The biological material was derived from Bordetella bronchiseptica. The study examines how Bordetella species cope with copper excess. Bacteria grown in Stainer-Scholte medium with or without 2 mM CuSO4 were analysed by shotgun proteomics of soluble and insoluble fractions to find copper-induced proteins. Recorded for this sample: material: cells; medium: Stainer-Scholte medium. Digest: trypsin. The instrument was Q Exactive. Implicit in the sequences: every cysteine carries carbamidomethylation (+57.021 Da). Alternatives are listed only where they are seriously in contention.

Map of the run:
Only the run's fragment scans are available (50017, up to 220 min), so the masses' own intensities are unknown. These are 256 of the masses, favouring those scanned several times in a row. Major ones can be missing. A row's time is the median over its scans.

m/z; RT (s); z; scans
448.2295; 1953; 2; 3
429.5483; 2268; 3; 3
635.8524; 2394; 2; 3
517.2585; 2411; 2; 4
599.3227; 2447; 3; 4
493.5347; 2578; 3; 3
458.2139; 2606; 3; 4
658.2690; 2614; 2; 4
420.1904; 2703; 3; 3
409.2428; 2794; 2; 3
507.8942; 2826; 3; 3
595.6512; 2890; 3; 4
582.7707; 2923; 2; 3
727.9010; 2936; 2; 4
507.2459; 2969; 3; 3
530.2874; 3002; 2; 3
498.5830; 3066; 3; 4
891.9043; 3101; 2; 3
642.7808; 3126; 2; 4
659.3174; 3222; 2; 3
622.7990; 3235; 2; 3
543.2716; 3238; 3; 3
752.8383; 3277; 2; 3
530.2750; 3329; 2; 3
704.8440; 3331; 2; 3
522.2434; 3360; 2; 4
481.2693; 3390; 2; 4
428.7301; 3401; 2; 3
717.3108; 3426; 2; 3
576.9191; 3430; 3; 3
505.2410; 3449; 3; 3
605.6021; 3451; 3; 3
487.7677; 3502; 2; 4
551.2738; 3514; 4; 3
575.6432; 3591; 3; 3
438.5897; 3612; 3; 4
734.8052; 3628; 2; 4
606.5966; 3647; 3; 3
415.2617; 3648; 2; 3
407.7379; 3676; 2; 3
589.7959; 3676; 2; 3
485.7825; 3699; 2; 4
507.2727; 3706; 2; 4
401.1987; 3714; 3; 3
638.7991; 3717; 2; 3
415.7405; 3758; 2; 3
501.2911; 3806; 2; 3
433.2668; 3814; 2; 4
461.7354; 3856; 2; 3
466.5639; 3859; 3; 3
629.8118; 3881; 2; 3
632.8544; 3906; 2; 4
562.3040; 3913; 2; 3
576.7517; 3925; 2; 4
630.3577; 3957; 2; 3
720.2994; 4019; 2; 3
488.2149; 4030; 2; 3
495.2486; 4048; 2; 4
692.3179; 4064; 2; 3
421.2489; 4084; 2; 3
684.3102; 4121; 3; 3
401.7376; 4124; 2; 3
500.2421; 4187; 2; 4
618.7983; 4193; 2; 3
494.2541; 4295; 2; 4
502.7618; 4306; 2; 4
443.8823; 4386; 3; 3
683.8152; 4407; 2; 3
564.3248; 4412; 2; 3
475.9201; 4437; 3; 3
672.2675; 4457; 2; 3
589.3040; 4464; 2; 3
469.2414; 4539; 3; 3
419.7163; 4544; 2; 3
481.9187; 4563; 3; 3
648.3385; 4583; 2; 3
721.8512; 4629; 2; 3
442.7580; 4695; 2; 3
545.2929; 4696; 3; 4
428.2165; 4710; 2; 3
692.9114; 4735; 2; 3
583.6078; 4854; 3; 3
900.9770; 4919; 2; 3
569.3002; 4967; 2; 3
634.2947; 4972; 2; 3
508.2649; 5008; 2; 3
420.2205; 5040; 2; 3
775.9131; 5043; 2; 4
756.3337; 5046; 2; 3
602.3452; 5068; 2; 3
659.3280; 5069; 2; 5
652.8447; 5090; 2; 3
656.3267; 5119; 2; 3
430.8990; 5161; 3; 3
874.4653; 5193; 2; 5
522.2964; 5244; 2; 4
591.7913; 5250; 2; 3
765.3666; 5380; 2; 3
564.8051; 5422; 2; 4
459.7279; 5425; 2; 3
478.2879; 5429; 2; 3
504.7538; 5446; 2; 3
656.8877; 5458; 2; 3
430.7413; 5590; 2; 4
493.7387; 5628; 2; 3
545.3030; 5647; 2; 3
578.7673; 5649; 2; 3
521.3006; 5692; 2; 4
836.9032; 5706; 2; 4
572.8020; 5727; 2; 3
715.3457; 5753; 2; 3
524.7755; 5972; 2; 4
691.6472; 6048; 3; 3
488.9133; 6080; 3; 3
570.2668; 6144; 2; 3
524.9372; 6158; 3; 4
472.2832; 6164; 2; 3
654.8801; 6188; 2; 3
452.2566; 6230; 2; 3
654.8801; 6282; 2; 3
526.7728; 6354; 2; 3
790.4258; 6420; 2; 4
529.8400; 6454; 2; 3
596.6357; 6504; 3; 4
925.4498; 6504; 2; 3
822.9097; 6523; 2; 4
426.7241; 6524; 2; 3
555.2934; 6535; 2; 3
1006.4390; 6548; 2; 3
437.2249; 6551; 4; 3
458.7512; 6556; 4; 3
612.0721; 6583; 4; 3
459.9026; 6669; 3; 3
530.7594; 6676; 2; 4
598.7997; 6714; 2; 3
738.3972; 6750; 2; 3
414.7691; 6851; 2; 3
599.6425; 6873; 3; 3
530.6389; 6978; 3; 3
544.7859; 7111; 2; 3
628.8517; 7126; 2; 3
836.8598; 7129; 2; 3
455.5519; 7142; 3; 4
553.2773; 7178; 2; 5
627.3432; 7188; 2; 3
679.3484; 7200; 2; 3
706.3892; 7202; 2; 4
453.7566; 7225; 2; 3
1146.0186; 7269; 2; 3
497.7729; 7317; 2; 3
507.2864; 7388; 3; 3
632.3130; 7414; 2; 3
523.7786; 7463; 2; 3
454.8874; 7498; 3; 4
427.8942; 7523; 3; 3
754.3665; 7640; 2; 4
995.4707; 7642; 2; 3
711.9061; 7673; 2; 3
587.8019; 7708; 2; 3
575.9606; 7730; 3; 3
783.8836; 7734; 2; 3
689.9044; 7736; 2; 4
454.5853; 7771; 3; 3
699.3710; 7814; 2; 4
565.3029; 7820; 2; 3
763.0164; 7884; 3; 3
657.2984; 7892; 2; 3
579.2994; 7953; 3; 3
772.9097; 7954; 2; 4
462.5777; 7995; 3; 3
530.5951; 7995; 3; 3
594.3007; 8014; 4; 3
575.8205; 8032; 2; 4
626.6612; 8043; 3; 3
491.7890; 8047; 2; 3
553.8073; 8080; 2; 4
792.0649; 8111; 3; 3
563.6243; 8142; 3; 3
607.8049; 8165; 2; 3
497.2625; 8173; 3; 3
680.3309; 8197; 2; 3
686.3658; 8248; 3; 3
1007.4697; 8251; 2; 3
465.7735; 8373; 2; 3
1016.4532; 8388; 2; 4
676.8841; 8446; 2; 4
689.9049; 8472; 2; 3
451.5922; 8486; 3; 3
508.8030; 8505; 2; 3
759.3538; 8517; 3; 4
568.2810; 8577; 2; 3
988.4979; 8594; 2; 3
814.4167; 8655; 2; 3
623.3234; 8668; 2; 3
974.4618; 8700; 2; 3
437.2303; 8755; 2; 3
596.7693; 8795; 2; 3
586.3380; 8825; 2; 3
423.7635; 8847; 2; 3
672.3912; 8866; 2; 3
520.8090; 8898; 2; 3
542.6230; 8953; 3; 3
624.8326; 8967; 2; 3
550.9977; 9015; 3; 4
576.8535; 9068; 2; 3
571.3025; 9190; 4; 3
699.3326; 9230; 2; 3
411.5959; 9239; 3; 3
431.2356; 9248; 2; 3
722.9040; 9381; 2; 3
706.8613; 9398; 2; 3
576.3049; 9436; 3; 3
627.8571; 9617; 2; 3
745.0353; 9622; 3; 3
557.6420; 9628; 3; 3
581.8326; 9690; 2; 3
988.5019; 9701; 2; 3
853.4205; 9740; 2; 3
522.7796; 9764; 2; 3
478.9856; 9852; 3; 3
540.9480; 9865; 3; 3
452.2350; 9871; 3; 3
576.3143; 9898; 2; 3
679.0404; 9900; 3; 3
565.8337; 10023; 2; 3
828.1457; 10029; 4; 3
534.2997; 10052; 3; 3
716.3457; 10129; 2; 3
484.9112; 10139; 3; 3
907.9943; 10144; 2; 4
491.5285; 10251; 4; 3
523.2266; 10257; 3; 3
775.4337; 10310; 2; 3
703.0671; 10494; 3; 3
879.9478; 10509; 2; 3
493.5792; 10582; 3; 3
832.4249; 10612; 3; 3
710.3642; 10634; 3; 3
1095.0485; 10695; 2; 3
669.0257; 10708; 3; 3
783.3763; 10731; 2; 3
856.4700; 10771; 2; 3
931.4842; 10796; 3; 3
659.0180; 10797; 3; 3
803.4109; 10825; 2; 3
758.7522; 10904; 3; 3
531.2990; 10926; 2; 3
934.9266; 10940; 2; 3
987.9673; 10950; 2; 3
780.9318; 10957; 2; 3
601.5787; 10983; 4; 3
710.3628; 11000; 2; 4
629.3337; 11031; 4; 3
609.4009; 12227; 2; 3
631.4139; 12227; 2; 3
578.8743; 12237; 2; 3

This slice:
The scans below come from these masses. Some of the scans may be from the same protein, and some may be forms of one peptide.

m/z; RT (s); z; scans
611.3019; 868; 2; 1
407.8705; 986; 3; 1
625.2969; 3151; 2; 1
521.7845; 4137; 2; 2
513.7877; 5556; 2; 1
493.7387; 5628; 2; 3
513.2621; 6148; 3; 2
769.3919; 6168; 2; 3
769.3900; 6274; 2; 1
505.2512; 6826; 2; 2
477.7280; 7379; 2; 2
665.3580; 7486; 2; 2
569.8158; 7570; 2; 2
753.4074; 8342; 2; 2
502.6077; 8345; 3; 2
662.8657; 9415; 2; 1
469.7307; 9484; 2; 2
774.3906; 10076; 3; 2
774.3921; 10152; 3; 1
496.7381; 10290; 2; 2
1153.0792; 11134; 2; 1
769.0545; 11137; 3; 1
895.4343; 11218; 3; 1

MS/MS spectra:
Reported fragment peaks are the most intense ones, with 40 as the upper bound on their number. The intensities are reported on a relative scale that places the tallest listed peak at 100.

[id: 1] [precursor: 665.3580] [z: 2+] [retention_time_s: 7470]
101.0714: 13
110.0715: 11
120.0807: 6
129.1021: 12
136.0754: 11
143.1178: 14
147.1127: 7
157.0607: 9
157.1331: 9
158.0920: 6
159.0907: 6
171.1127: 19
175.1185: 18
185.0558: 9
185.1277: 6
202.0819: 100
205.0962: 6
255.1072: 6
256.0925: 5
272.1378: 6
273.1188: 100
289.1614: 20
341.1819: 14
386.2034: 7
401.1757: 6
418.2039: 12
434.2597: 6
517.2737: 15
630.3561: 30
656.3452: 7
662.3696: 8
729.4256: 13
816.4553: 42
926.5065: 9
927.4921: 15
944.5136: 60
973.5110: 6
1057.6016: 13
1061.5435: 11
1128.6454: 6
Shortlist:
* SNAIQSVLVENR (confidence 99%)
Protein: Acetyl-coenzyme A synthetase (acsA, A0A0H3M171)
Matched peaks:
101.0714: Imm-Q
157.1331: internal-AI-CO
158.0920: y1-NH3
175.1185: y1
185.0558: b2-NH3
185.1277: internal-AI
202.0819: b2
255.1072: b3-H2O
256.0925: b3-NH3
272.1378: y2-NH3
273.1188: b3
289.1614: y2
386.2034: b4
401.1757: y3-NH3
418.2039: y3
517.2737: y4
630.3561: y5
729.4256: y6
816.4553: y7
926.5065: y8-H2O
927.4921: y8-NH3
944.5136: y8
1057.6016: y9
1128.6454: y10

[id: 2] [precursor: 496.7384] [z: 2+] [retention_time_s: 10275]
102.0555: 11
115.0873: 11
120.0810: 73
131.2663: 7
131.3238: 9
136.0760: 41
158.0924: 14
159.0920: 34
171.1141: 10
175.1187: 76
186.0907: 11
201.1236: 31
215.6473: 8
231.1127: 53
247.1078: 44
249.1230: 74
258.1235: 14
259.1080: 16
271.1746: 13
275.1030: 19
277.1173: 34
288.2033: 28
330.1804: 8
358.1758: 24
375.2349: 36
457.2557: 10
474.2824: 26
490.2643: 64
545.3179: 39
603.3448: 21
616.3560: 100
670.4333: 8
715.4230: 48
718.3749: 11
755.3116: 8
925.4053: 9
Shortlist:
* (pyro)-QYDLDSLR (confidence 99%)
Protein: Acetyl-coenzyme A synthetase (acsA, A0A0H3M171)
Matched peaks:
136.0760: Imm-Y
158.0924: y1-NH3
175.1187: y1
247.1078: a2
271.1746: y2-NH3
275.1030: b2
288.2033: y2
375.2349: y3
490.2643: y4
603.3448: y5
718.3749: y6
Probable co-eluting peptide: EFVAAWLR (2+), giving b2 277.1173, y3 474.2824, y4 545.3179, y5 616.3560, y6 715.4230

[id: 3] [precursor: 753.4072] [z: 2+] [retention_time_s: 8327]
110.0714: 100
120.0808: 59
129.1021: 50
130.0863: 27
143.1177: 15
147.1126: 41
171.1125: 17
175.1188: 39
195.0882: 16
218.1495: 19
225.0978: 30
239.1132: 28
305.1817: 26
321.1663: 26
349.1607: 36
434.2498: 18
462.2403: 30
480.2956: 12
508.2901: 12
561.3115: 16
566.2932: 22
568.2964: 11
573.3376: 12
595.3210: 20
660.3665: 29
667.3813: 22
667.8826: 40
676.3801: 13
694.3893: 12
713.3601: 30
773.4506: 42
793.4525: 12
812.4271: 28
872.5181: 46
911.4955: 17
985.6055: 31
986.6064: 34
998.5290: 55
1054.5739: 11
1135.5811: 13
Shortlist:
* LGVTHSVVFGGFSAK (confidence 99%)
Protein: Acetyl-coenzyme A synthetase (acsA, A0A0H3M171)
Matched peaks:
110.0714: Imm-H
120.0808: Imm-F
129.1021: y1-H2O
130.0863: y1-NH3
143.1177: a2
147.1126: y1
171.1125: b2
218.1495: y2
225.0978: internal-HS
239.1132: internal-TH
305.1817: y3
480.2956: a5
508.2901: b5
566.2932: y6
568.2964: y11(2+)
595.3210: b6
676.3801: b7-H2O
694.3893: b7
713.3601: y7
793.4525: b8
812.4271: y8
911.4955: y9
998.5290: y10
1054.5739: b11
1135.5811: y11
Probable co-eluting peptide: VAPGGHLVLSGVLER (2+), giving y1 175.1188, y5 573.3376, y6 660.3665, y7 773.4506, y8 872.5181, y9 985.6055

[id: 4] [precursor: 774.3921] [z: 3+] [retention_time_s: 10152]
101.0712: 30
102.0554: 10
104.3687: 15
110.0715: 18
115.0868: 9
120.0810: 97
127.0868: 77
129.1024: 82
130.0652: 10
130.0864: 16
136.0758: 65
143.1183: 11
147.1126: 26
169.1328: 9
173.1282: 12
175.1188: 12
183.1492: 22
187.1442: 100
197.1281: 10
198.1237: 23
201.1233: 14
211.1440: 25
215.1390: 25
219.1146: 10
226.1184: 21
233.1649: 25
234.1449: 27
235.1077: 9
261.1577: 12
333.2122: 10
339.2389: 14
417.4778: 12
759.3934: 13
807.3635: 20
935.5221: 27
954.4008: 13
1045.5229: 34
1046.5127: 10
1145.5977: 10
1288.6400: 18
Shortlist:
* TIPLKPAVEEAFAM(ox)GGCEAVSK (confidence 90%)
Protein: Acetyl-coenzyme A synthetase (acsA, A0A0H3M171)
Matched peaks:
102.0554: Imm-E
120.0810: Imm-F
129.1024: y1-H2O
130.0864: y1-NH3
147.1126: y1
187.1442: a2
197.1281: b2-H2O
215.1390: b2
234.1449: y2
333.2122: y3
339.2389: internal-PLK
807.3635: y8
954.4008: y9

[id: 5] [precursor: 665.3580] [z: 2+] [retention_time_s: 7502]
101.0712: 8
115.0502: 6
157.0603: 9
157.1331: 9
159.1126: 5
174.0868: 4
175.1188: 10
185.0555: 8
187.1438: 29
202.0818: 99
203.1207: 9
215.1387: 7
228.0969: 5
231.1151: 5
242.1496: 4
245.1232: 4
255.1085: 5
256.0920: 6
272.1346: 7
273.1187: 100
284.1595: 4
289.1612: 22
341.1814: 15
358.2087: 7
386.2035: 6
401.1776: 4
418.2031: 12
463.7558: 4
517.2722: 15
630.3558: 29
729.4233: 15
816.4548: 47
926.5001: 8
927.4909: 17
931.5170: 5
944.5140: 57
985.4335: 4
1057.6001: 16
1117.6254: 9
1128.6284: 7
Same precursor as scan 1. Recurring here: scan 1's y3, y4, y5, y6, y7, y8, y9 and y10.
Shortlist:
* SNAIQSVLVENR (confidence 99%)
Protein: Acetyl-coenzyme A synthetase (acsA, A0A0H3M171)
Matched peaks:
101.0712: Imm-Q
174.0868: a2
175.1188: y1
185.0555: b2-NH3
202.0818: b2
242.1496: internal-IQ
245.1232: a3
255.1085: b3-H2O
256.0920: b3-NH3
272.1346: y2-NH3
273.1187: b3
289.1612: y2
358.2087: a4
386.2035: b4
401.1776: y3-NH3
418.2031: y3
463.7558: y8-H2O(2+)
517.2722: y4
630.3558: y5
729.4233: y6
816.4548: y7
926.5001: y8-H2O
927.4909: y8-NH3
944.5140: y8
1057.6001: y9
1128.6284: y10

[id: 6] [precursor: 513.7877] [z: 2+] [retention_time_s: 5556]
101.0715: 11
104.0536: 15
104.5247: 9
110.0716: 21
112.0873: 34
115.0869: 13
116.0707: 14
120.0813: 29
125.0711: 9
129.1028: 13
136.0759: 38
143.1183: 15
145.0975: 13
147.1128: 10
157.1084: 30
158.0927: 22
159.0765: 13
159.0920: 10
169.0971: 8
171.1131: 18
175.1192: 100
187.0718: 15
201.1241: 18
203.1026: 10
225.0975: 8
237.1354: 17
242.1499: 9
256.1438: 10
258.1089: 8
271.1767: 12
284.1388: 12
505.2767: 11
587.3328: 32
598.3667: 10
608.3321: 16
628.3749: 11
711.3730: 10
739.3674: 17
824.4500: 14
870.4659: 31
Shortlist:
* RPWPAMIR (confidence 99%)
Protein: Acetyl-coenzyme A synthetase (acsA, A0A0H3M171)
Matched peaks:
104.0536: Imm-M
112.0873: Imm-R-NH3
157.1084: y1-H2O
158.0927: y1-NH3
159.0920: Imm-W
175.1192: y1
237.1354: b2-NH3
271.1767: y2-NH3
505.2767: prec-NH3(2+)
587.3328: y5
608.3321: b5
711.3730: a6
739.3674: b6
870.4659: y7

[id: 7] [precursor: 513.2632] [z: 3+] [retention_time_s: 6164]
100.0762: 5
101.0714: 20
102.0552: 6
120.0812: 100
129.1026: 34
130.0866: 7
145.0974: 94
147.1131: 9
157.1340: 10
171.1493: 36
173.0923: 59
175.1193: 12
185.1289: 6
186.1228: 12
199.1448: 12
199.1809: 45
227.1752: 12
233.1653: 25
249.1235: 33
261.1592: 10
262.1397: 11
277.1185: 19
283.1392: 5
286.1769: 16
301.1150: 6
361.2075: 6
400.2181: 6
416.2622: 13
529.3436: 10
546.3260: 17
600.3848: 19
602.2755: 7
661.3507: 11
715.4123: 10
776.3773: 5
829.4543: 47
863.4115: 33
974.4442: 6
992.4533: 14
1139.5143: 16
Shortlist:
* TAIIFESDDGKVDK (confidence 99%)
Protein: Acetyl-coenzyme A synthetase (acsA, A0A0H3M171)
Matched peaks:
102.0552: Imm-E
120.0812: Imm-F
129.1026: y1-H2O
130.0866: y1-NH3
145.0974: a2
147.1131: y1
157.1340: internal-AI-CO
173.0923: b2
185.1289: internal-AI
186.1228: internal-GK
199.1809: internal-II-CO
227.1752: internal-II
233.1653: internal-IF-CO
249.1235: internal-FE-CO
261.1592: internal-IF
262.1397: y2
277.1185: internal-FE
286.1769: b3
361.2075: y3
400.2181: internal-DGKV
546.3260: b5
661.3507: y6
776.3773: y7
863.4115: y8
974.4442: b9-H2O
992.4533: b9
1139.5143: y10

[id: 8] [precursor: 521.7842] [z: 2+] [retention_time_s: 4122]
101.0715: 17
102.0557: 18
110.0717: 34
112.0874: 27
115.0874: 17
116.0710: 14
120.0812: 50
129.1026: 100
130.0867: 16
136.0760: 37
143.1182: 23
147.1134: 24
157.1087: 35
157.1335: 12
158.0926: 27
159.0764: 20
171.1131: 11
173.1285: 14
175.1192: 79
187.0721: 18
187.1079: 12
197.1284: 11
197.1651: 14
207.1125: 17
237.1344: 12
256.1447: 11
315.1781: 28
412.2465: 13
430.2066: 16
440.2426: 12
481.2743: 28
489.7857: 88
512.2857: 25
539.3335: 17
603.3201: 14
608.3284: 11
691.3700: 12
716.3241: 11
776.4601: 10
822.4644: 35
Against scan 6, the neutral mass is about 15.99 Da heavier. Shared peaks include scan 6's b5 and y1. Shifted by that mass: that scan's y5 to 603.3201.
Shortlist:
* RPWPAM(ox)IR (confidence 90%)
Protein: Acetyl-coenzyme A synthetase (acsA, A0A0H3M171)
Matched peaks:
112.0874: Imm-R-NH3
157.1087: y1-H2O
158.0926: y1-NH3
175.1192: y1
237.1344: b2-NH3
412.2465: a3
440.2426: b3
489.7857: prec-CH4SO(2+)
539.3335: y5-CH4SO
603.3201: y5
608.3284: b5
691.3700: b6-CH4SO
822.4644: y7-CH4SO

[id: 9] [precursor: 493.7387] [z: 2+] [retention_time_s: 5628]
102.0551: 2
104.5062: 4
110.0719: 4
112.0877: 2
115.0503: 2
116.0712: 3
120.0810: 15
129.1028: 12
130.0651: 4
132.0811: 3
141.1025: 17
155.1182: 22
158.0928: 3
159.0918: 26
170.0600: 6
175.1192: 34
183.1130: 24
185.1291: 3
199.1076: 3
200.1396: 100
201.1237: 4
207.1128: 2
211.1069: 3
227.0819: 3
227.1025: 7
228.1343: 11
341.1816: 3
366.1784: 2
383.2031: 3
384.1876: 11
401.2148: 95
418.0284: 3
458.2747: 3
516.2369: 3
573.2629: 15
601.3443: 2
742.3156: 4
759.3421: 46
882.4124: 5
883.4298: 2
Shortlist:
* NIWGDPER (confidence 99%)
Protein: Acetyl-coenzyme A synthetase (acsA, A0A0H3M171)
Matched peaks:
102.0551: Imm-E
112.0877: Imm-R-NH3
158.0928: y1-NH3
159.0918: Imm-W
175.1192: y1
199.1076: internal-PE-CO
200.1396: a2
211.1069: b2-NH3
227.1025: internal-PE
228.1343: b2
383.2031: y3-H2O
384.1876: y3-NH3
401.2148: y3
516.2369: y4
573.2629: y5
742.3156: y6-NH3
759.3421: y6

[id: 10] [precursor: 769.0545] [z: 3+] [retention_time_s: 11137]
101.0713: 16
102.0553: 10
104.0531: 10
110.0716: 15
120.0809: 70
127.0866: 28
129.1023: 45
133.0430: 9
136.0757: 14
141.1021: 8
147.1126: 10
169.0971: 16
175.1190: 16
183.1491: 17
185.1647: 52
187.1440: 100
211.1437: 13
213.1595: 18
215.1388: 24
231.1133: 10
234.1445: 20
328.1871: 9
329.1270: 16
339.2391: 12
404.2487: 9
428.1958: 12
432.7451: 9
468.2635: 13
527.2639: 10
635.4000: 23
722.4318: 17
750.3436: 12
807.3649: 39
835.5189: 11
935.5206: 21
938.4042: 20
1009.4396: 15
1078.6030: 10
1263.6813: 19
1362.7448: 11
Relative to scan 4, this peptide measures about 16.01 Da lighter. The peaks in common include scan 4's b2, y1, y2 and y8. Shifted by that mass: that scan's y9 to 938.4042.
Shortlist:
* TIPLKPAVEEAFAMGGCEAVSK (confidence 90%)
Protein: Acetyl-coenzyme A synthetase (acsA, A0A0H3M171)
Matched peaks:
102.0553: Imm-E
104.0531: Imm-M
120.0809: Imm-F
129.1023: y1-H2O
133.0430: Imm-C(cam)
141.1021: internal-PA-CO
147.1126: y1
169.0971: internal-PA
183.1491: internal-IP-CO
187.1440: a2
211.1437: internal-IP
215.1388: b2
234.1445: y2
339.2391: internal-PLK
404.2487: y4
750.3436: y7
807.3649: y8
938.4042: y9
1009.4396: y10
1078.6030: b10
Probable co-eluting peptide: LVDSPACVVVGQNELSPHLLR (3+), giving y1 175.1190, b2 213.1595, b3 328.1871, y5 635.4000, y6 722.4318, y7 835.5189, y11 1263.6813, y12 1362.7448

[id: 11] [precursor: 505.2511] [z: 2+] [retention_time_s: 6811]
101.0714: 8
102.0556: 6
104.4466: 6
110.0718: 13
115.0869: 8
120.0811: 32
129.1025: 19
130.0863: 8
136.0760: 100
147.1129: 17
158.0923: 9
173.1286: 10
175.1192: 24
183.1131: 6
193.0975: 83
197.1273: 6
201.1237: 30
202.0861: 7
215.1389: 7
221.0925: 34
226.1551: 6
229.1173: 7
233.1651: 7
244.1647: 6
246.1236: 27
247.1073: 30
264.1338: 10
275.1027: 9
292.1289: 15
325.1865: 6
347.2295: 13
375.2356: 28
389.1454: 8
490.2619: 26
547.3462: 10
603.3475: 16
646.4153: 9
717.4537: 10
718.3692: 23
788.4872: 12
Compared with scan 2, the neutral mass is about 17.03 Da heavier. The peaks in common include scan 2's y1, y3, y4, y5 and y6. Moved by the same mass: that scan's b2 to 292.1289.
Shortlist:
* QYDLDSLR (confidence 99%)
Protein: Acetyl-coenzyme A synthetase (acsA, A0A0H3M171)
Matched peaks:
101.0714: a1
136.0760: Imm-Y
158.0923: y1-NH3
175.1192: y1
264.1338: a2
275.1027: b2-NH3
292.1289: b2
375.2356: y3
389.1454: b3-H2O
490.2619: y4
603.3475: y5
718.3692: y6

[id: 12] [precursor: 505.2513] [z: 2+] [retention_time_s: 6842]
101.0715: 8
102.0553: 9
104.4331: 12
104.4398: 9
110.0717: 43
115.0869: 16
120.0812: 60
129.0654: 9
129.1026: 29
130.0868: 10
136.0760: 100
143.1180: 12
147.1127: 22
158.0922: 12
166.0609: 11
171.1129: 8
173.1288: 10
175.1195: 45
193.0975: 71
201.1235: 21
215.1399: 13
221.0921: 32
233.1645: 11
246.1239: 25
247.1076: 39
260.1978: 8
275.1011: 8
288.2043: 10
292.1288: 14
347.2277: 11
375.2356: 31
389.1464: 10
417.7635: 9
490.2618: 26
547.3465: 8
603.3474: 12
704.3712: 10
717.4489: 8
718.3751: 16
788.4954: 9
The same precursor as scan 11. Recurring here: scan 11's b2, y1, y3, y4, y5 and y6.
Shortlist:
* QYDLDSLR (confidence 99%)
Protein: Acetyl-coenzyme A synthetase (acsA, A0A0H3M171)
Matched peaks:
101.0715: a1
136.0760: Imm-Y
158.0922: y1-NH3
175.1195: y1
275.1011: b2-NH3
288.2043: y2
292.1288: b2
375.2356: y3
389.1464: b3-H2O
490.2618: y4
603.3474: y5
718.3751: y6

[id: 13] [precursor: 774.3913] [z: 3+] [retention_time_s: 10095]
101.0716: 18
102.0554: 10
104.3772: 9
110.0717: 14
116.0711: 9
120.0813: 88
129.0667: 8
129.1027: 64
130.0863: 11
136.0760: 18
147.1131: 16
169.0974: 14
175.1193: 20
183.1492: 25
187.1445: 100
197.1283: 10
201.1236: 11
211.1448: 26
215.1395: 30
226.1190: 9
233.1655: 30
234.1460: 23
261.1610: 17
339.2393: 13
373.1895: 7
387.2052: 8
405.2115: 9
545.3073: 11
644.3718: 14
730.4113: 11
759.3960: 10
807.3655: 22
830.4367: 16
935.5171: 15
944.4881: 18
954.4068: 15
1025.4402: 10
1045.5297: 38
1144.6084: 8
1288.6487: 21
Same precursor as scan 4. Shared peaks include scan 4's b2, y1, y2, y8 and y9.
Shortlist:
* TIPLKPAVEEAFAM(ox)GGCEAVSK (confidence 90%)
Protein: Acetyl-coenzyme A synthetase (acsA, A0A0H3M171)
Matched peaks:
102.0554: Imm-E
120.0813: Imm-F
129.1027: y1-H2O
130.0863: y1-NH3
147.1131: y1
187.1445: a2
197.1283: b2-H2O
215.1395: b2
234.1460: y2
339.2393: internal-PLK
807.3655: y8
954.4068: y9
1025.4402: y10

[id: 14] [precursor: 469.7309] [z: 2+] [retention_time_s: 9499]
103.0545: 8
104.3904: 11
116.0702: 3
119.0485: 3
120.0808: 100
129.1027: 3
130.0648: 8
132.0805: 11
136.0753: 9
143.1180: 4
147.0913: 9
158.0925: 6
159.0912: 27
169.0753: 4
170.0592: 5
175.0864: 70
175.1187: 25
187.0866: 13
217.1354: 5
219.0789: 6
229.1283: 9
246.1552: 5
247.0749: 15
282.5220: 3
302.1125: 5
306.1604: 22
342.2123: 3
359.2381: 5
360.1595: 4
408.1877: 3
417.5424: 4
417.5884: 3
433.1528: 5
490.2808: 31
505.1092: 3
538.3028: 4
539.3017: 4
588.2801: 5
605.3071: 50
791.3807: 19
Shortlist:
* FWDMIAR (confidence 99%)
Protein: Acetyl-coenzyme A synthetase (acsA, A0A0H3M171)
Matched peaks:
120.0808: Imm-F
158.0925: y1-NH3
159.0912: Imm-W
175.1187: y1
219.0789: internal-DM-CO
229.1283: y2-NH3
246.1552: y2
247.0749: internal-DM
302.1125: internal-WD
306.1604: a2
342.2123: y3-NH3
359.2381: y3
360.1595: internal-DMI
433.1528: internal-WDM
490.2808: y4
588.2801: y5-NH3
605.3071: y5
791.3807: y6

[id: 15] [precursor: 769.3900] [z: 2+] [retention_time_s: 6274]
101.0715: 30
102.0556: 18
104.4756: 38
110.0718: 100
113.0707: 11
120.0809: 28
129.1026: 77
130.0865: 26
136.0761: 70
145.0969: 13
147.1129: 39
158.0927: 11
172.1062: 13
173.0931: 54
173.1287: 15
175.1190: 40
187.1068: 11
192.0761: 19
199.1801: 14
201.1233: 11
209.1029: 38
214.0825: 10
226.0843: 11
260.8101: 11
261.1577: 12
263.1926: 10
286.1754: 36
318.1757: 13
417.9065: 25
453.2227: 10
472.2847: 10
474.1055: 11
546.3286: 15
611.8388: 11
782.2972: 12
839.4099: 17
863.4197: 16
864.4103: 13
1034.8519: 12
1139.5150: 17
The same neutral mass as scan 7, in a different charge state, but 2 min later. The peaks in common include scan 7's b2, b3, b5, y1, y8 and y10.
Shortlist:
* TAIIFESDDGKVDK (confidence 90%)
Protein: Acetyl-coenzyme A synthetase (acsA, A0A0H3M171)
Matched peaks:
102.0556: Imm-E
120.0809: Imm-F
129.1026: y1-H2O
130.0865: y1-NH3
145.0969: a2
147.1129: y1
173.0931: b2
286.1754: b3
472.2847: y4-NH3
546.3286: b5
863.4197: y8
1139.5150: y10

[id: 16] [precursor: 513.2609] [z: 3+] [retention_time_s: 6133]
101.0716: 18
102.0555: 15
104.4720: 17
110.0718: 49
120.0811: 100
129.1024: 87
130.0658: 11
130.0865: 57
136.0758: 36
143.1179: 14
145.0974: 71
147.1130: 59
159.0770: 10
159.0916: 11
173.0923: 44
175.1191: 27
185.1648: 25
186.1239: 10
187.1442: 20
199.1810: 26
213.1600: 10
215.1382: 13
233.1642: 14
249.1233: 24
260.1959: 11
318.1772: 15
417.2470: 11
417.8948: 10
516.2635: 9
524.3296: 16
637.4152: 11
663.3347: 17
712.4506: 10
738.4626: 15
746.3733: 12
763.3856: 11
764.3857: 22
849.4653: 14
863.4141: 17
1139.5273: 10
Same neutral mass as scan 15, at another charge, but 2 min earlier. Shared peaks include that scan's b2, y1, y8 and y10.
Shortlist:
* TAIIFESDDGKVDK (confidence 90%)
Protein: Acetyl-coenzyme A synthetase (acsA, A0A0H3M171)
Matched peaks:
102.0555: Imm-E
120.0811: Imm-F
129.1024: y1-H2O
130.0865: y1-NH3
145.0974: a2
147.1130: y1
173.0923: b2
863.4141: y8
1139.5273: y10

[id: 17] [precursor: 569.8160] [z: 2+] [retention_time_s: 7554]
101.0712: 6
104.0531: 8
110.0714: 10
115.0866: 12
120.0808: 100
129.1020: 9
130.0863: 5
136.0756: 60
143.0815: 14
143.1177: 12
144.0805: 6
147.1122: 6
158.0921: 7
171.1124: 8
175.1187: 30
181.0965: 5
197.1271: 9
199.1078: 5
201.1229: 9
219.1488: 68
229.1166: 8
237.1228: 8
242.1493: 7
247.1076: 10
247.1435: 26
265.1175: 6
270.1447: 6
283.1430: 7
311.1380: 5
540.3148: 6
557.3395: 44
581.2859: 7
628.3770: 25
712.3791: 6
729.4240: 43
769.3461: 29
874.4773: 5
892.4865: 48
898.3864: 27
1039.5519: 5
Shortlist:
* VFYTAPTAIR (confidence 99%)
Protein: Acetyl-coenzyme A synthetase (acsA, A0A0H3M171)
Matched peaks:
120.0808: Imm-F
136.0756: Imm-Y
158.0921: y1-NH3
171.1124: internal-PT-CO
175.1187: y1
181.0965: internal-PT-H2O
199.1078: internal-PT
219.1488: a2
237.1228: internal-YT-CO
247.1076: internal-YT-H2O
247.1435: b2
265.1175: internal-YT
270.1447: internal-TAP
283.1430: internal-FY-CO
311.1380: internal-FY
540.3148: y5-NH3
557.3395: y5
628.3770: y6
729.4240: y7
874.4773: y8-H2O
892.4865: y8
1039.5519: y9

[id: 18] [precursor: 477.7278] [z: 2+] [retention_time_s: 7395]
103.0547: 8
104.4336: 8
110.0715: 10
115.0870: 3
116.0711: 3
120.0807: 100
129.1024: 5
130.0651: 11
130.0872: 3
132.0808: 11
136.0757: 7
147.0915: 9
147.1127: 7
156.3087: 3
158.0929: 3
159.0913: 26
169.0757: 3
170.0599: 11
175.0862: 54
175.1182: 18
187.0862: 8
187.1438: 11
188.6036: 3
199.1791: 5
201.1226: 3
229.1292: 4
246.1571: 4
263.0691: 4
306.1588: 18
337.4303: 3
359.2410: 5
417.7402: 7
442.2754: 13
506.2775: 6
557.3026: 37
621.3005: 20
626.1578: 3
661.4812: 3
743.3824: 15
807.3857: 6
Relative to scan 14, this peptide measures about 15.99 Da heavier. The peaks in common include that scan's y1, y2 and y3. Shifted by that mass: that scan's y4 to 506.2775, y5 to 621.3005, y6 to 807.3857.
Shortlist:
* FWDM(ox)IAR (confidence 99%)
Protein: Acetyl-coenzyme A synthetase (acsA, A0A0H3M171)
Matched peaks:
120.0807: Imm-F
158.0929: y1-NH3
159.0913: Imm-W
175.1182: y1
229.1292: y2-NH3
246.1571: y2
263.0691: internal-DM(ox)
306.1588: a2
359.2410: y3
442.2754: y4-CH4SO
506.2775: y4
557.3026: y5-CH4SO
621.3005: y5
743.3824: y6-CH4SO
807.3857: y6

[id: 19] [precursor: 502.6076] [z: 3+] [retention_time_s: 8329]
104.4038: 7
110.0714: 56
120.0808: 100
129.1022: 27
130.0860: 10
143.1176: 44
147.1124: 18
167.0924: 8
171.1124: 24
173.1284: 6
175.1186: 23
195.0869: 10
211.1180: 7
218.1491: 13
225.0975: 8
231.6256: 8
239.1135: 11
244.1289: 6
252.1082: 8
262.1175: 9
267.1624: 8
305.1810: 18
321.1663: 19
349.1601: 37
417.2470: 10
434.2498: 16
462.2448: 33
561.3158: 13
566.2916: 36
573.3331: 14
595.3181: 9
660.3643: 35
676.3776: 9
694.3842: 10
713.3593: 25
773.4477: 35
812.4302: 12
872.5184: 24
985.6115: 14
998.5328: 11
The same neutral mass as scan 3, at another charge and at about the same time. The peaks in common include scan 3's b7, y1, y2, y3, y6, y7, y8 and y10.
Shortlist:
* LGVTHSVVFGGFSAK (confidence 99%)
Protein: Acetyl-coenzyme A synthetase (acsA, A0A0H3M171)
Matched peaks:
110.0714: Imm-H
120.0808: Imm-F
129.1022: y1-H2O
130.0860: y1-NH3
143.1176: a2
147.1124: y1
171.1124: b2
211.1180: internal-TH-CO
218.1491: y2
225.0975: internal-HS
239.1135: internal-TH
262.1175: internal-FGG
305.1810: y3
566.2916: y6
595.3181: b6
676.3776: b7-H2O
694.3842: b7
713.3593: y7
812.4302: y8
998.5328: y10
Probable co-eluting peptide: VAPGGHLVLSGVLER (3+), giving y1 175.1186, y3 417.2470, y5 573.3331, y6 660.3643, y7 773.4477, y8 872.5184

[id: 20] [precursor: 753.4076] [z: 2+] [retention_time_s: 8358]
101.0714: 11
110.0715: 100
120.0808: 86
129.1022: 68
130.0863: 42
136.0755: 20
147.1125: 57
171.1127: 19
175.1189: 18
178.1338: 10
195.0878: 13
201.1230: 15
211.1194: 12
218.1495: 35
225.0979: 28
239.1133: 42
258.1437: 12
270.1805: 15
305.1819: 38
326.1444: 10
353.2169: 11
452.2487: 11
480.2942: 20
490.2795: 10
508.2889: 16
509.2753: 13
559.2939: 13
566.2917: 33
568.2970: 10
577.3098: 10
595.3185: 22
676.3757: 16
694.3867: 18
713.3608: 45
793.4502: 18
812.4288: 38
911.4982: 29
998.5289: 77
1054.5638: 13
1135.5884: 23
Same neutral mass as scan 19, at another charge and at about the same time. Shared peaks include that scan's b7, y1, y2, y3, y6, y7, y8 and y10.
Shortlist:
* LGVTHSVVFGGFSAK (confidence 99%)
Protein: Acetyl-coenzyme A synthetase (acsA, A0A0H3M171)
Matched peaks:
110.0715: Imm-H
120.0808: Imm-F
129.1022: y1-H2O
130.0863: y1-NH3
147.1125: y1
171.1127: b2
201.1230: y2-NH3
211.1194: internal-TH-CO
218.1495: y2
225.0979: internal-HS
239.1133: internal-TH
258.1437: internal-GVT
270.1805: b3
305.1819: y3
326.1444: internal-THS
353.2169: b4-H2O
452.2487: y4
480.2942: a5
490.2795: b5-H2O
508.2889: b5
509.2753: y5
559.2939: y11-H2O(2+)
566.2917: y6
568.2970: y11(2+)
577.3098: b6-H2O
595.3185: b6
676.3757: b7-H2O
694.3867: b7
713.3608: y7
793.4502: b8
812.4288: y8
911.4982: y9
998.5289: y10
1054.5638: b11
1135.5884: y11

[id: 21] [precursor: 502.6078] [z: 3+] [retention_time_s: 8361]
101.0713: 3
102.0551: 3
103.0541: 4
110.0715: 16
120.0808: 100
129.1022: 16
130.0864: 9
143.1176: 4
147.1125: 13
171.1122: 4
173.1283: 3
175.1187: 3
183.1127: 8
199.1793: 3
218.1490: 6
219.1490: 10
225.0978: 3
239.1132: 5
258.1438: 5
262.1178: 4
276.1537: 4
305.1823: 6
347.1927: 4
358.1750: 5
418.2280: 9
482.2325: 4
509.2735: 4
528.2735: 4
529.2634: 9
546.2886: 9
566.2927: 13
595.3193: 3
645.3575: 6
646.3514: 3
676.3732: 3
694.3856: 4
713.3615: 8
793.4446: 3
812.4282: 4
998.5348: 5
Same precursor as scan 19. The peaks in common include scan 19's b7, y1, y2, y3, y6, y7, y8 and y10.
Shortlist:
* LGVTHSVVFGGFSAK (confidence 99%)
Protein: Acetyl-coenzyme A synthetase (acsA, A0A0H3M171)
Matched peaks:
110.0715: Imm-H
120.0808: Imm-F
129.1022: y1-H2O
130.0864: y1-NH3
143.1176: a2
147.1125: y1
171.1122: b2
218.1490: y2
225.0978: internal-HS
239.1132: internal-TH
258.1438: internal-GVT
262.1178: internal-FGG
305.1823: y3
509.2735: y5
566.2927: y6
595.3193: b6
676.3732: b7-H2O
694.3856: b7
713.3615: y7
793.4446: b8
812.4282: y8
998.5348: y10

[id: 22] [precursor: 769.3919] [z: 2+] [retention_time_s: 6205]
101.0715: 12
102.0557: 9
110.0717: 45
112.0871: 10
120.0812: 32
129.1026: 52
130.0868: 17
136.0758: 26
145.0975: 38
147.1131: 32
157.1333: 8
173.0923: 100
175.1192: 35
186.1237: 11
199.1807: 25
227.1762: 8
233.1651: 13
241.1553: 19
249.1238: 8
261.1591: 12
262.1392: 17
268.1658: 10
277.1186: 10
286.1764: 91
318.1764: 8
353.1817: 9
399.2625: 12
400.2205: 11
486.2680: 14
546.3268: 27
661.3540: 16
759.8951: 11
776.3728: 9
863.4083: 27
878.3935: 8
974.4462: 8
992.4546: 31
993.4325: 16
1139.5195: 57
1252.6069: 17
Same neutral mass as scan 7, in a different charge state. Recurring here: scan 7's b5, b9, y1, y2, y6, y7, y8 and y10.
Shortlist:
* TAIIFESDDGKVDK (confidence 99%)
Protein: Acetyl-coenzyme A synthetase (acsA, A0A0H3M171)
Matched peaks:
102.0557: Imm-E
120.0812: Imm-F
129.1026: y1-H2O
130.0868: y1-NH3
145.0975: a2
147.1131: y1
173.0923: b2
186.1237: internal-GK
199.1807: internal-II-CO
227.1762: internal-II
233.1651: internal-IF-CO
249.1238: internal-FE-CO
261.1591: internal-IF
262.1392: y2
268.1658: b3-H2O
277.1186: internal-FE
286.1764: b3
399.2625: b4
400.2205: internal-DGKV
546.3268: b5
661.3540: y6
776.3728: y7
863.4083: y8
974.4462: b9-H2O
992.4546: b9
1139.5195: y10
1252.6069: y11

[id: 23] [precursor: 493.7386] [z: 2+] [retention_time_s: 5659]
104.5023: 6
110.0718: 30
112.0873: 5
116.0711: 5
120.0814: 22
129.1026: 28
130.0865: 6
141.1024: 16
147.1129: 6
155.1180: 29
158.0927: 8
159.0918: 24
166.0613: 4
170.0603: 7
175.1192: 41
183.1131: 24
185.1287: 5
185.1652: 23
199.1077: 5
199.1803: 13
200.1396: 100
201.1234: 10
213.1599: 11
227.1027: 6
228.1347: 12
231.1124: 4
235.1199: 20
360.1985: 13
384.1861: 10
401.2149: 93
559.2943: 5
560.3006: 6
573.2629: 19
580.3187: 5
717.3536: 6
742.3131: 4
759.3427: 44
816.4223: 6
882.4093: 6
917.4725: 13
The same precursor as scan 9. Recurring here: scan 9's b2, y1, y3, y5 and y6.
Shortlist:
* NIWGDPER (confidence 99%)
Protein: Acetyl-coenzyme A synthetase (acsA, A0A0H3M171)
Matched peaks:
112.0873: Imm-R-NH3
158.0927: y1-NH3
159.0918: Imm-W
175.1192: y1
199.1077: internal-PE-CO
200.1396: a2
227.1027: internal-PE
228.1347: b2
384.1861: y3-NH3
401.2149: y3
573.2629: y5
742.3131: y6-NH3
759.3427: y6

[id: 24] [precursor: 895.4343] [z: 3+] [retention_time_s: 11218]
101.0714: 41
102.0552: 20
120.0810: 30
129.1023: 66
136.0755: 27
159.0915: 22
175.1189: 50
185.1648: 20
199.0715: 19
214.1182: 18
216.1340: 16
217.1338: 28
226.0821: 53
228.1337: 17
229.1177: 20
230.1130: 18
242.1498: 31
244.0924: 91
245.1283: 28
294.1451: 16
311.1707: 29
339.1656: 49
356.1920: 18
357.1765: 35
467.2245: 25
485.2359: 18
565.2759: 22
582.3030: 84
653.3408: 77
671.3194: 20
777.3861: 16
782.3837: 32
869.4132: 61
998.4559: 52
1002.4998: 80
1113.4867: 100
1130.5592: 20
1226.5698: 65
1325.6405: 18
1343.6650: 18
Shortlist:
* ENLQWSKPFTQVLDESEAPFYR (confidence 99%)
Protein: Acetyl-coenzyme A synthetase (acsA, A0A0H3M171)
Matched peaks:
101.0714: Imm-Q
102.0552: a1
120.0810: Imm-F
136.0755: Imm-Y
159.0915: Imm-W
175.1189: y1
216.1340: internal-SK
217.1338: internal-PF-CO
226.0821: b2-H2O
228.1337: internal-NL
229.1177: internal-LD
230.1130: internal-TQ
242.1498: internal-LQ
244.0924: b2
245.1283: internal-PF
339.1656: b3-H2O
356.1920: internal-NLQ
357.1765: b3
467.2245: b4-H2O
485.2359: b4
565.2759: y4-NH3
582.3030: y4
653.3408: y5
671.3194: b5
782.3837: y6
869.4132: y7
998.4559: y8
1113.4867: y9
1130.5592: b9
1226.5698: y10
1325.6405: y11

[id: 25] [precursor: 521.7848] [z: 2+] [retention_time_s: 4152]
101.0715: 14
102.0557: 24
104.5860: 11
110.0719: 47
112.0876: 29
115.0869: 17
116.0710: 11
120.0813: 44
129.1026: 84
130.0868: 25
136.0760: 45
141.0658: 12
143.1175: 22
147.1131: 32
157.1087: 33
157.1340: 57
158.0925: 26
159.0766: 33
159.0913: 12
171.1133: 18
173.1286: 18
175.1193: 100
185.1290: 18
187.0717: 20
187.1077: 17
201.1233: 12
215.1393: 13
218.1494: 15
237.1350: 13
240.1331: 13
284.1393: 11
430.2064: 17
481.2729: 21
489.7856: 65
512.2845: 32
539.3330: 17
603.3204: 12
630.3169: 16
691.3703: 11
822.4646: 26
Shortlist:
* RPWPAM(ox)IR (confidence 90%)
Protein: Acetyl-coenzyme A synthetase (acsA, A0A0H3M171)
Matched peaks:
112.0876: Imm-R-NH3
157.1087: y1-H2O
158.0925: y1-NH3
159.0913: Imm-W
175.1193: y1
237.1350: b2-NH3
489.7856: prec-CH4SO(2+)
539.3330: y5-CH4SO
603.3204: y5
691.3703: b6-CH4SO
822.4646: y7-CH4SO

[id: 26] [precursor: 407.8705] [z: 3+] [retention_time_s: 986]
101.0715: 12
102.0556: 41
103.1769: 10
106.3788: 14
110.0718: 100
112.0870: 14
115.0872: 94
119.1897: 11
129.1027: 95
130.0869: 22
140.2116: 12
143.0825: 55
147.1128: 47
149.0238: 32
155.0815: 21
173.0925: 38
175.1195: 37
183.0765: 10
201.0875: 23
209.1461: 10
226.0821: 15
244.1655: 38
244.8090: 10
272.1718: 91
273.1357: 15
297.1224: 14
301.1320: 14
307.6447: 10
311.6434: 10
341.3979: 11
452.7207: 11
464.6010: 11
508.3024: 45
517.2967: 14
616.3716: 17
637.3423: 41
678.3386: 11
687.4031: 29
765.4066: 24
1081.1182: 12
Shortlist:
* AAEANQEVHPR (confidence 99%)
Protein: Acetyl-coenzyme A synthetase (acsA, A0A0H3M171)
Matched peaks:
101.0715: Imm-Q
102.0556: Imm-E
110.0718: Imm-H
112.0870: Imm-R-NH3
115.0872: a2
143.0825: b2
173.0925: internal-AE-CO
175.1195: y1
183.0765: internal-AE-H2O
201.0875: internal-AE
272.1718: y2
508.3024: y4
637.3423: y5
765.4066: y6

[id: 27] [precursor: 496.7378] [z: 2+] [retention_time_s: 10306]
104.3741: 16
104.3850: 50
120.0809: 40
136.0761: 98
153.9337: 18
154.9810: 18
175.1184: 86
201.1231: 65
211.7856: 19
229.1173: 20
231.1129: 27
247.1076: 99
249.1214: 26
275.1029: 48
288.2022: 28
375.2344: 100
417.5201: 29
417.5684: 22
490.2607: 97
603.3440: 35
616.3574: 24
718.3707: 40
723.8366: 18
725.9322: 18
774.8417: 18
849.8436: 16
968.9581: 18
Same precursor as scan 2. The peaks in common include scan 2's b2, y1, y2, y3, y4, y5 and y6.
Shortlist:
* (pyro)-QYDLDSLR (confidence 99%)
Protein: Acetyl-coenzyme A synthetase (acsA, A0A0H3M171)
Matched peaks:
136.0761: Imm-Y
175.1184: y1
201.1231: internal-SL
229.1173: internal-DL
247.1076: a2
275.1029: b2
288.2022: y2
375.2344: y3
490.2607: y4
603.3440: y5
718.3707: y6

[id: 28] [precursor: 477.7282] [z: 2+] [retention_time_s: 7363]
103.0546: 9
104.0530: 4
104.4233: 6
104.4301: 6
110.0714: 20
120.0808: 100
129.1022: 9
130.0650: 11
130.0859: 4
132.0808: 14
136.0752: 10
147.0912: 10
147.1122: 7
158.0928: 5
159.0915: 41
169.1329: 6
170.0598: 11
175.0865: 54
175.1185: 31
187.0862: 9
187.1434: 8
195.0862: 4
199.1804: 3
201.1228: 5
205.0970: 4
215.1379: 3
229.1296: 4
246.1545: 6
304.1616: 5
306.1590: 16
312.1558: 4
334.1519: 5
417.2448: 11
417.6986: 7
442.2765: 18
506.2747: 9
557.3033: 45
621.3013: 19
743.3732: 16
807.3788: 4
The same precursor as scan 18. Recurring here: that scan's y1, y2, y4, y5 and y6.
Shortlist:
* FWDM(ox)IAR (confidence 99%)
Protein: Acetyl-coenzyme A synthetase (acsA, A0A0H3M171)
Matched peaks:
104.0530: Imm-M
120.0808: Imm-F
158.0928: y1-NH3
159.0915: Imm-W
175.1185: y1
229.1296: y2-NH3
246.1545: y2
306.1590: a2
334.1519: b2
442.2765: y4-CH4SO
506.2747: y4
557.3033: y5-CH4SO
621.3013: y5
807.3788: y6

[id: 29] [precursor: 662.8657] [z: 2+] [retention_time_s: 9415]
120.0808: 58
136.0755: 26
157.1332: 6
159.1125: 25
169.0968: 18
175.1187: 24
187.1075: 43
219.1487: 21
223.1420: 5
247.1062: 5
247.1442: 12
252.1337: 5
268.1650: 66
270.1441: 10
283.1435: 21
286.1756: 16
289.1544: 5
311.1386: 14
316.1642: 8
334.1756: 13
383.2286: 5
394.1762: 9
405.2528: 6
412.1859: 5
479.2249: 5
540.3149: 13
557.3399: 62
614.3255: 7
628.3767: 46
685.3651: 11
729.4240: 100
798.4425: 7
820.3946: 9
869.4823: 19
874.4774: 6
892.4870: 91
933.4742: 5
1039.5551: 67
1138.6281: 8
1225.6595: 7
Relative to scan 17, the neutral mass is about 186.10 Da heavier. Recurring here: scan 17's y1, y5, y6, y7, y8 and y9.
Shortlist:
* VSVFYTAPTAIR (confidence 99%)
Protein: Acetyl-coenzyme A synthetase (acsA, A0A0H3M171)
Matched peaks:
120.0808: Imm-F
136.0755: Imm-Y
159.1125: a2
169.0968: b2-H2O
175.1187: y1
187.1075: b2
219.1487: internal-VF-CO
247.1442: internal-VF
252.1337: internal-TAP-H2O
268.1650: b3-H2O
270.1441: internal-TAP
283.1435: internal-FY-CO
286.1756: b3
311.1386: internal-FY
316.1642: internal-SVF-H2O
334.1756: internal-SVF
383.2286: internal-PTAI
394.1762: internal-FYT-H2O
412.1859: internal-FYT
540.3149: y5-NH3
557.3399: y5
628.3767: y6
729.4240: y7
874.4774: y8-H2O
892.4870: y8
1039.5551: y9
1138.6281: y10
1225.6595: y11
Probable co-eluting peptide: RTQLDALAIAIGTSHGAYK (3+), giving b5 614.3255, b6 685.3651, b7 798.4425, y8 820.3946, b8 869.4823, y9 933.4742

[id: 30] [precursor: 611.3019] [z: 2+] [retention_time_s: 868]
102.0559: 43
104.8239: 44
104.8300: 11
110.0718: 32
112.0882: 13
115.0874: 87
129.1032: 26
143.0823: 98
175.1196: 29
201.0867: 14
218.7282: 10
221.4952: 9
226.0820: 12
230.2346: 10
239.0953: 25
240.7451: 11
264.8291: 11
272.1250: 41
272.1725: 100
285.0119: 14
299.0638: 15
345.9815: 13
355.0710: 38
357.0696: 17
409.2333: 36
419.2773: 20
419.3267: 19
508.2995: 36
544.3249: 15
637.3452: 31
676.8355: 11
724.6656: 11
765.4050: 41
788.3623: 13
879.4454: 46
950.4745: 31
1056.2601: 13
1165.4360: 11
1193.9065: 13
The same neutral mass as scan 26, at another charge, but 2 min earlier. The peaks in common include that scan's b2, y1, y2, y4, y5 and y6.
Shortlist:
* AAEANQEVHPR (confidence 99%)
Protein: Acetyl-coenzyme A synthetase (acsA, A0A0H3M171)
Matched peaks:
102.0559: Imm-E
110.0718: Imm-H
112.0882: Imm-R-NH3
115.0874: a2
143.0823: b2
175.1196: y1
201.0867: internal-AE
272.1250: b3
272.1725: y2
409.2333: y3
508.2995: y4
637.3452: y5
765.4050: y6
879.4454: y7
950.4745: y8

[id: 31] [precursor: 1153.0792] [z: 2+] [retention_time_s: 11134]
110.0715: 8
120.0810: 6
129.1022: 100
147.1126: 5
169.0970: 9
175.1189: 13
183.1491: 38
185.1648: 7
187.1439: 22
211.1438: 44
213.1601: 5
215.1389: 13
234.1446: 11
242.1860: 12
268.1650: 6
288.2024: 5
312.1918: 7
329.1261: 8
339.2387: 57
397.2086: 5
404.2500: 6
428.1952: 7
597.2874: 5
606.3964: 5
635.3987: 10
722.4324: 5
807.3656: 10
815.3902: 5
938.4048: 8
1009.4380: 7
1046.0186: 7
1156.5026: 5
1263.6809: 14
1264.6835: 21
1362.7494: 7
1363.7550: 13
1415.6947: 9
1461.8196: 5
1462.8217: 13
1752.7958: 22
The same neutral mass as scan 10, in a different charge state and at about the same time. Shared peaks include that scan's b2, y1, y2, y4, y8, y9 and y10.
Shortlist:
* TIPLKPAVEEAFAMGGCEAVSK (confidence 90%)
Protein: Acetyl-coenzyme A synthetase (acsA, A0A0H3M171)
Matched peaks:
120.0810: Imm-F
129.1022: y1-H2O
147.1126: y1
187.1439: a2
215.1389: b2
234.1446: y2
268.1650: internal-PAV
312.1918: b3
339.2387: internal-PLK
397.2086: internal-PAVE
404.2500: y4
597.2874: internal-PAVEEA
606.3964: internal-PLKPAV
807.3656: y8
938.4048: y9
1009.4380: y10
1046.0186: y20(2+)
1156.5026: y11
1752.7958: y17

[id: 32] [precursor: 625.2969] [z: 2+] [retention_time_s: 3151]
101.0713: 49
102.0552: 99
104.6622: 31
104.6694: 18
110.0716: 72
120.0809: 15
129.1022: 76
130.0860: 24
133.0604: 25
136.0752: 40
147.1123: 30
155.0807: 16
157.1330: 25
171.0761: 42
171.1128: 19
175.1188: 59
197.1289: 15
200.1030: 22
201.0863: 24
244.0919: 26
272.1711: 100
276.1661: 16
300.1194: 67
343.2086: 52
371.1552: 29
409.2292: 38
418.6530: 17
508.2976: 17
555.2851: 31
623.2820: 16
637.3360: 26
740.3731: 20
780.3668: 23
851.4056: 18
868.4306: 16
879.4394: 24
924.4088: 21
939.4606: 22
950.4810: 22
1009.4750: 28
Relative to scan 26, this peptide measures about 27.99 Da heavier. Recurring here: scan 26's y1, y2, y4 and y5. Shifted by that mass: that scan's b2 to 171.0761.
Shortlist:
* (fo)-AAEANQEVHPR (confidence 85%)
Protein: Acetyl-coenzyme A synthetase (acsA, A0A0H3M171)
Matched peaks:
101.0713: Imm-Q
102.0552: Imm-E
110.0716: Imm-H
171.0761: b2
175.1188: y1
272.1711: y2
300.1194: b3
371.1552: b4
409.2292: y3
508.2976: y4
637.3360: y5
879.4394: y7
950.4810: y8

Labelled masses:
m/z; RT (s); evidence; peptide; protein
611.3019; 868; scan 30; AAEANQEVHPR; acsA
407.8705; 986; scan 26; AAEANQEVHPR; acsA
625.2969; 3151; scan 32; (fo)-AAEANQEVHPR; acsA
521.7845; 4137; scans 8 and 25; RPWPAM(ox)IR; acsA
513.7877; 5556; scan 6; RPWPAMIR; acsA
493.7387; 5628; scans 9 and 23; NIWGDPER; acsA
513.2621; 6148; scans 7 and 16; TAIIFESDDGKVDK; acsA
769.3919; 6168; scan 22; TAIIFESDDGKVDK; acsA
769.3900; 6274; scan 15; TAIIFESDDGKVDK; acsA
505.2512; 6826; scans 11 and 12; QYDLDSLR; acsA
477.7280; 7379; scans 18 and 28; FWDM(ox)IAR; acsA
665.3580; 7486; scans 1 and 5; SNAIQSVLVENR; acsA
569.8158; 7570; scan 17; VFYTAPTAIR; acsA
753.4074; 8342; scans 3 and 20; LGVTHSVVFGGFSAK; acsA
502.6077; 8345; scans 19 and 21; LGVTHSVVFGGFSAK; acsA
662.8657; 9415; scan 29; VSVFYTAPTAIR; acsA
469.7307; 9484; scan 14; FWDMIAR; acsA
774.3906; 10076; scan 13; TIPLKPAVEEAFAM(ox)GGCEAVSK; acsA
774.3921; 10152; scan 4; TIPLKPAVEEAFAM(ox)GGCEAVSK; acsA
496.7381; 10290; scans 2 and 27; (pyro)-QYDLDSLR; acsA
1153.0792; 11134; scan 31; TIPLKPAVEEAFAMGGCEAVSK; acsA
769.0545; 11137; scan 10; TIPLKPAVEEAFAMGGCEAVSK; acsA
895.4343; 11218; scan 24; ENLQWSKPFTQVLDESEAPFYR; acsA

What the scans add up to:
- Scans 1, 2, 3, 4, 5, 6, 7, 8, 9, 10, 11, 12, 13, 14, 15, 16, 17, 18, 19, 20, 21, 22, 23, 24, 25, 26, 27, 28, 29, 30, 31 and 32: 12 peptides of Acetyl-coenzyme A synthetase (acsA, A0A0H3M171). These scans cover residues 24-35, 76-97, 123-136, 184-198, 224-245, 371-377, 380-391, 396-414 and 501-516 of its 681 residues.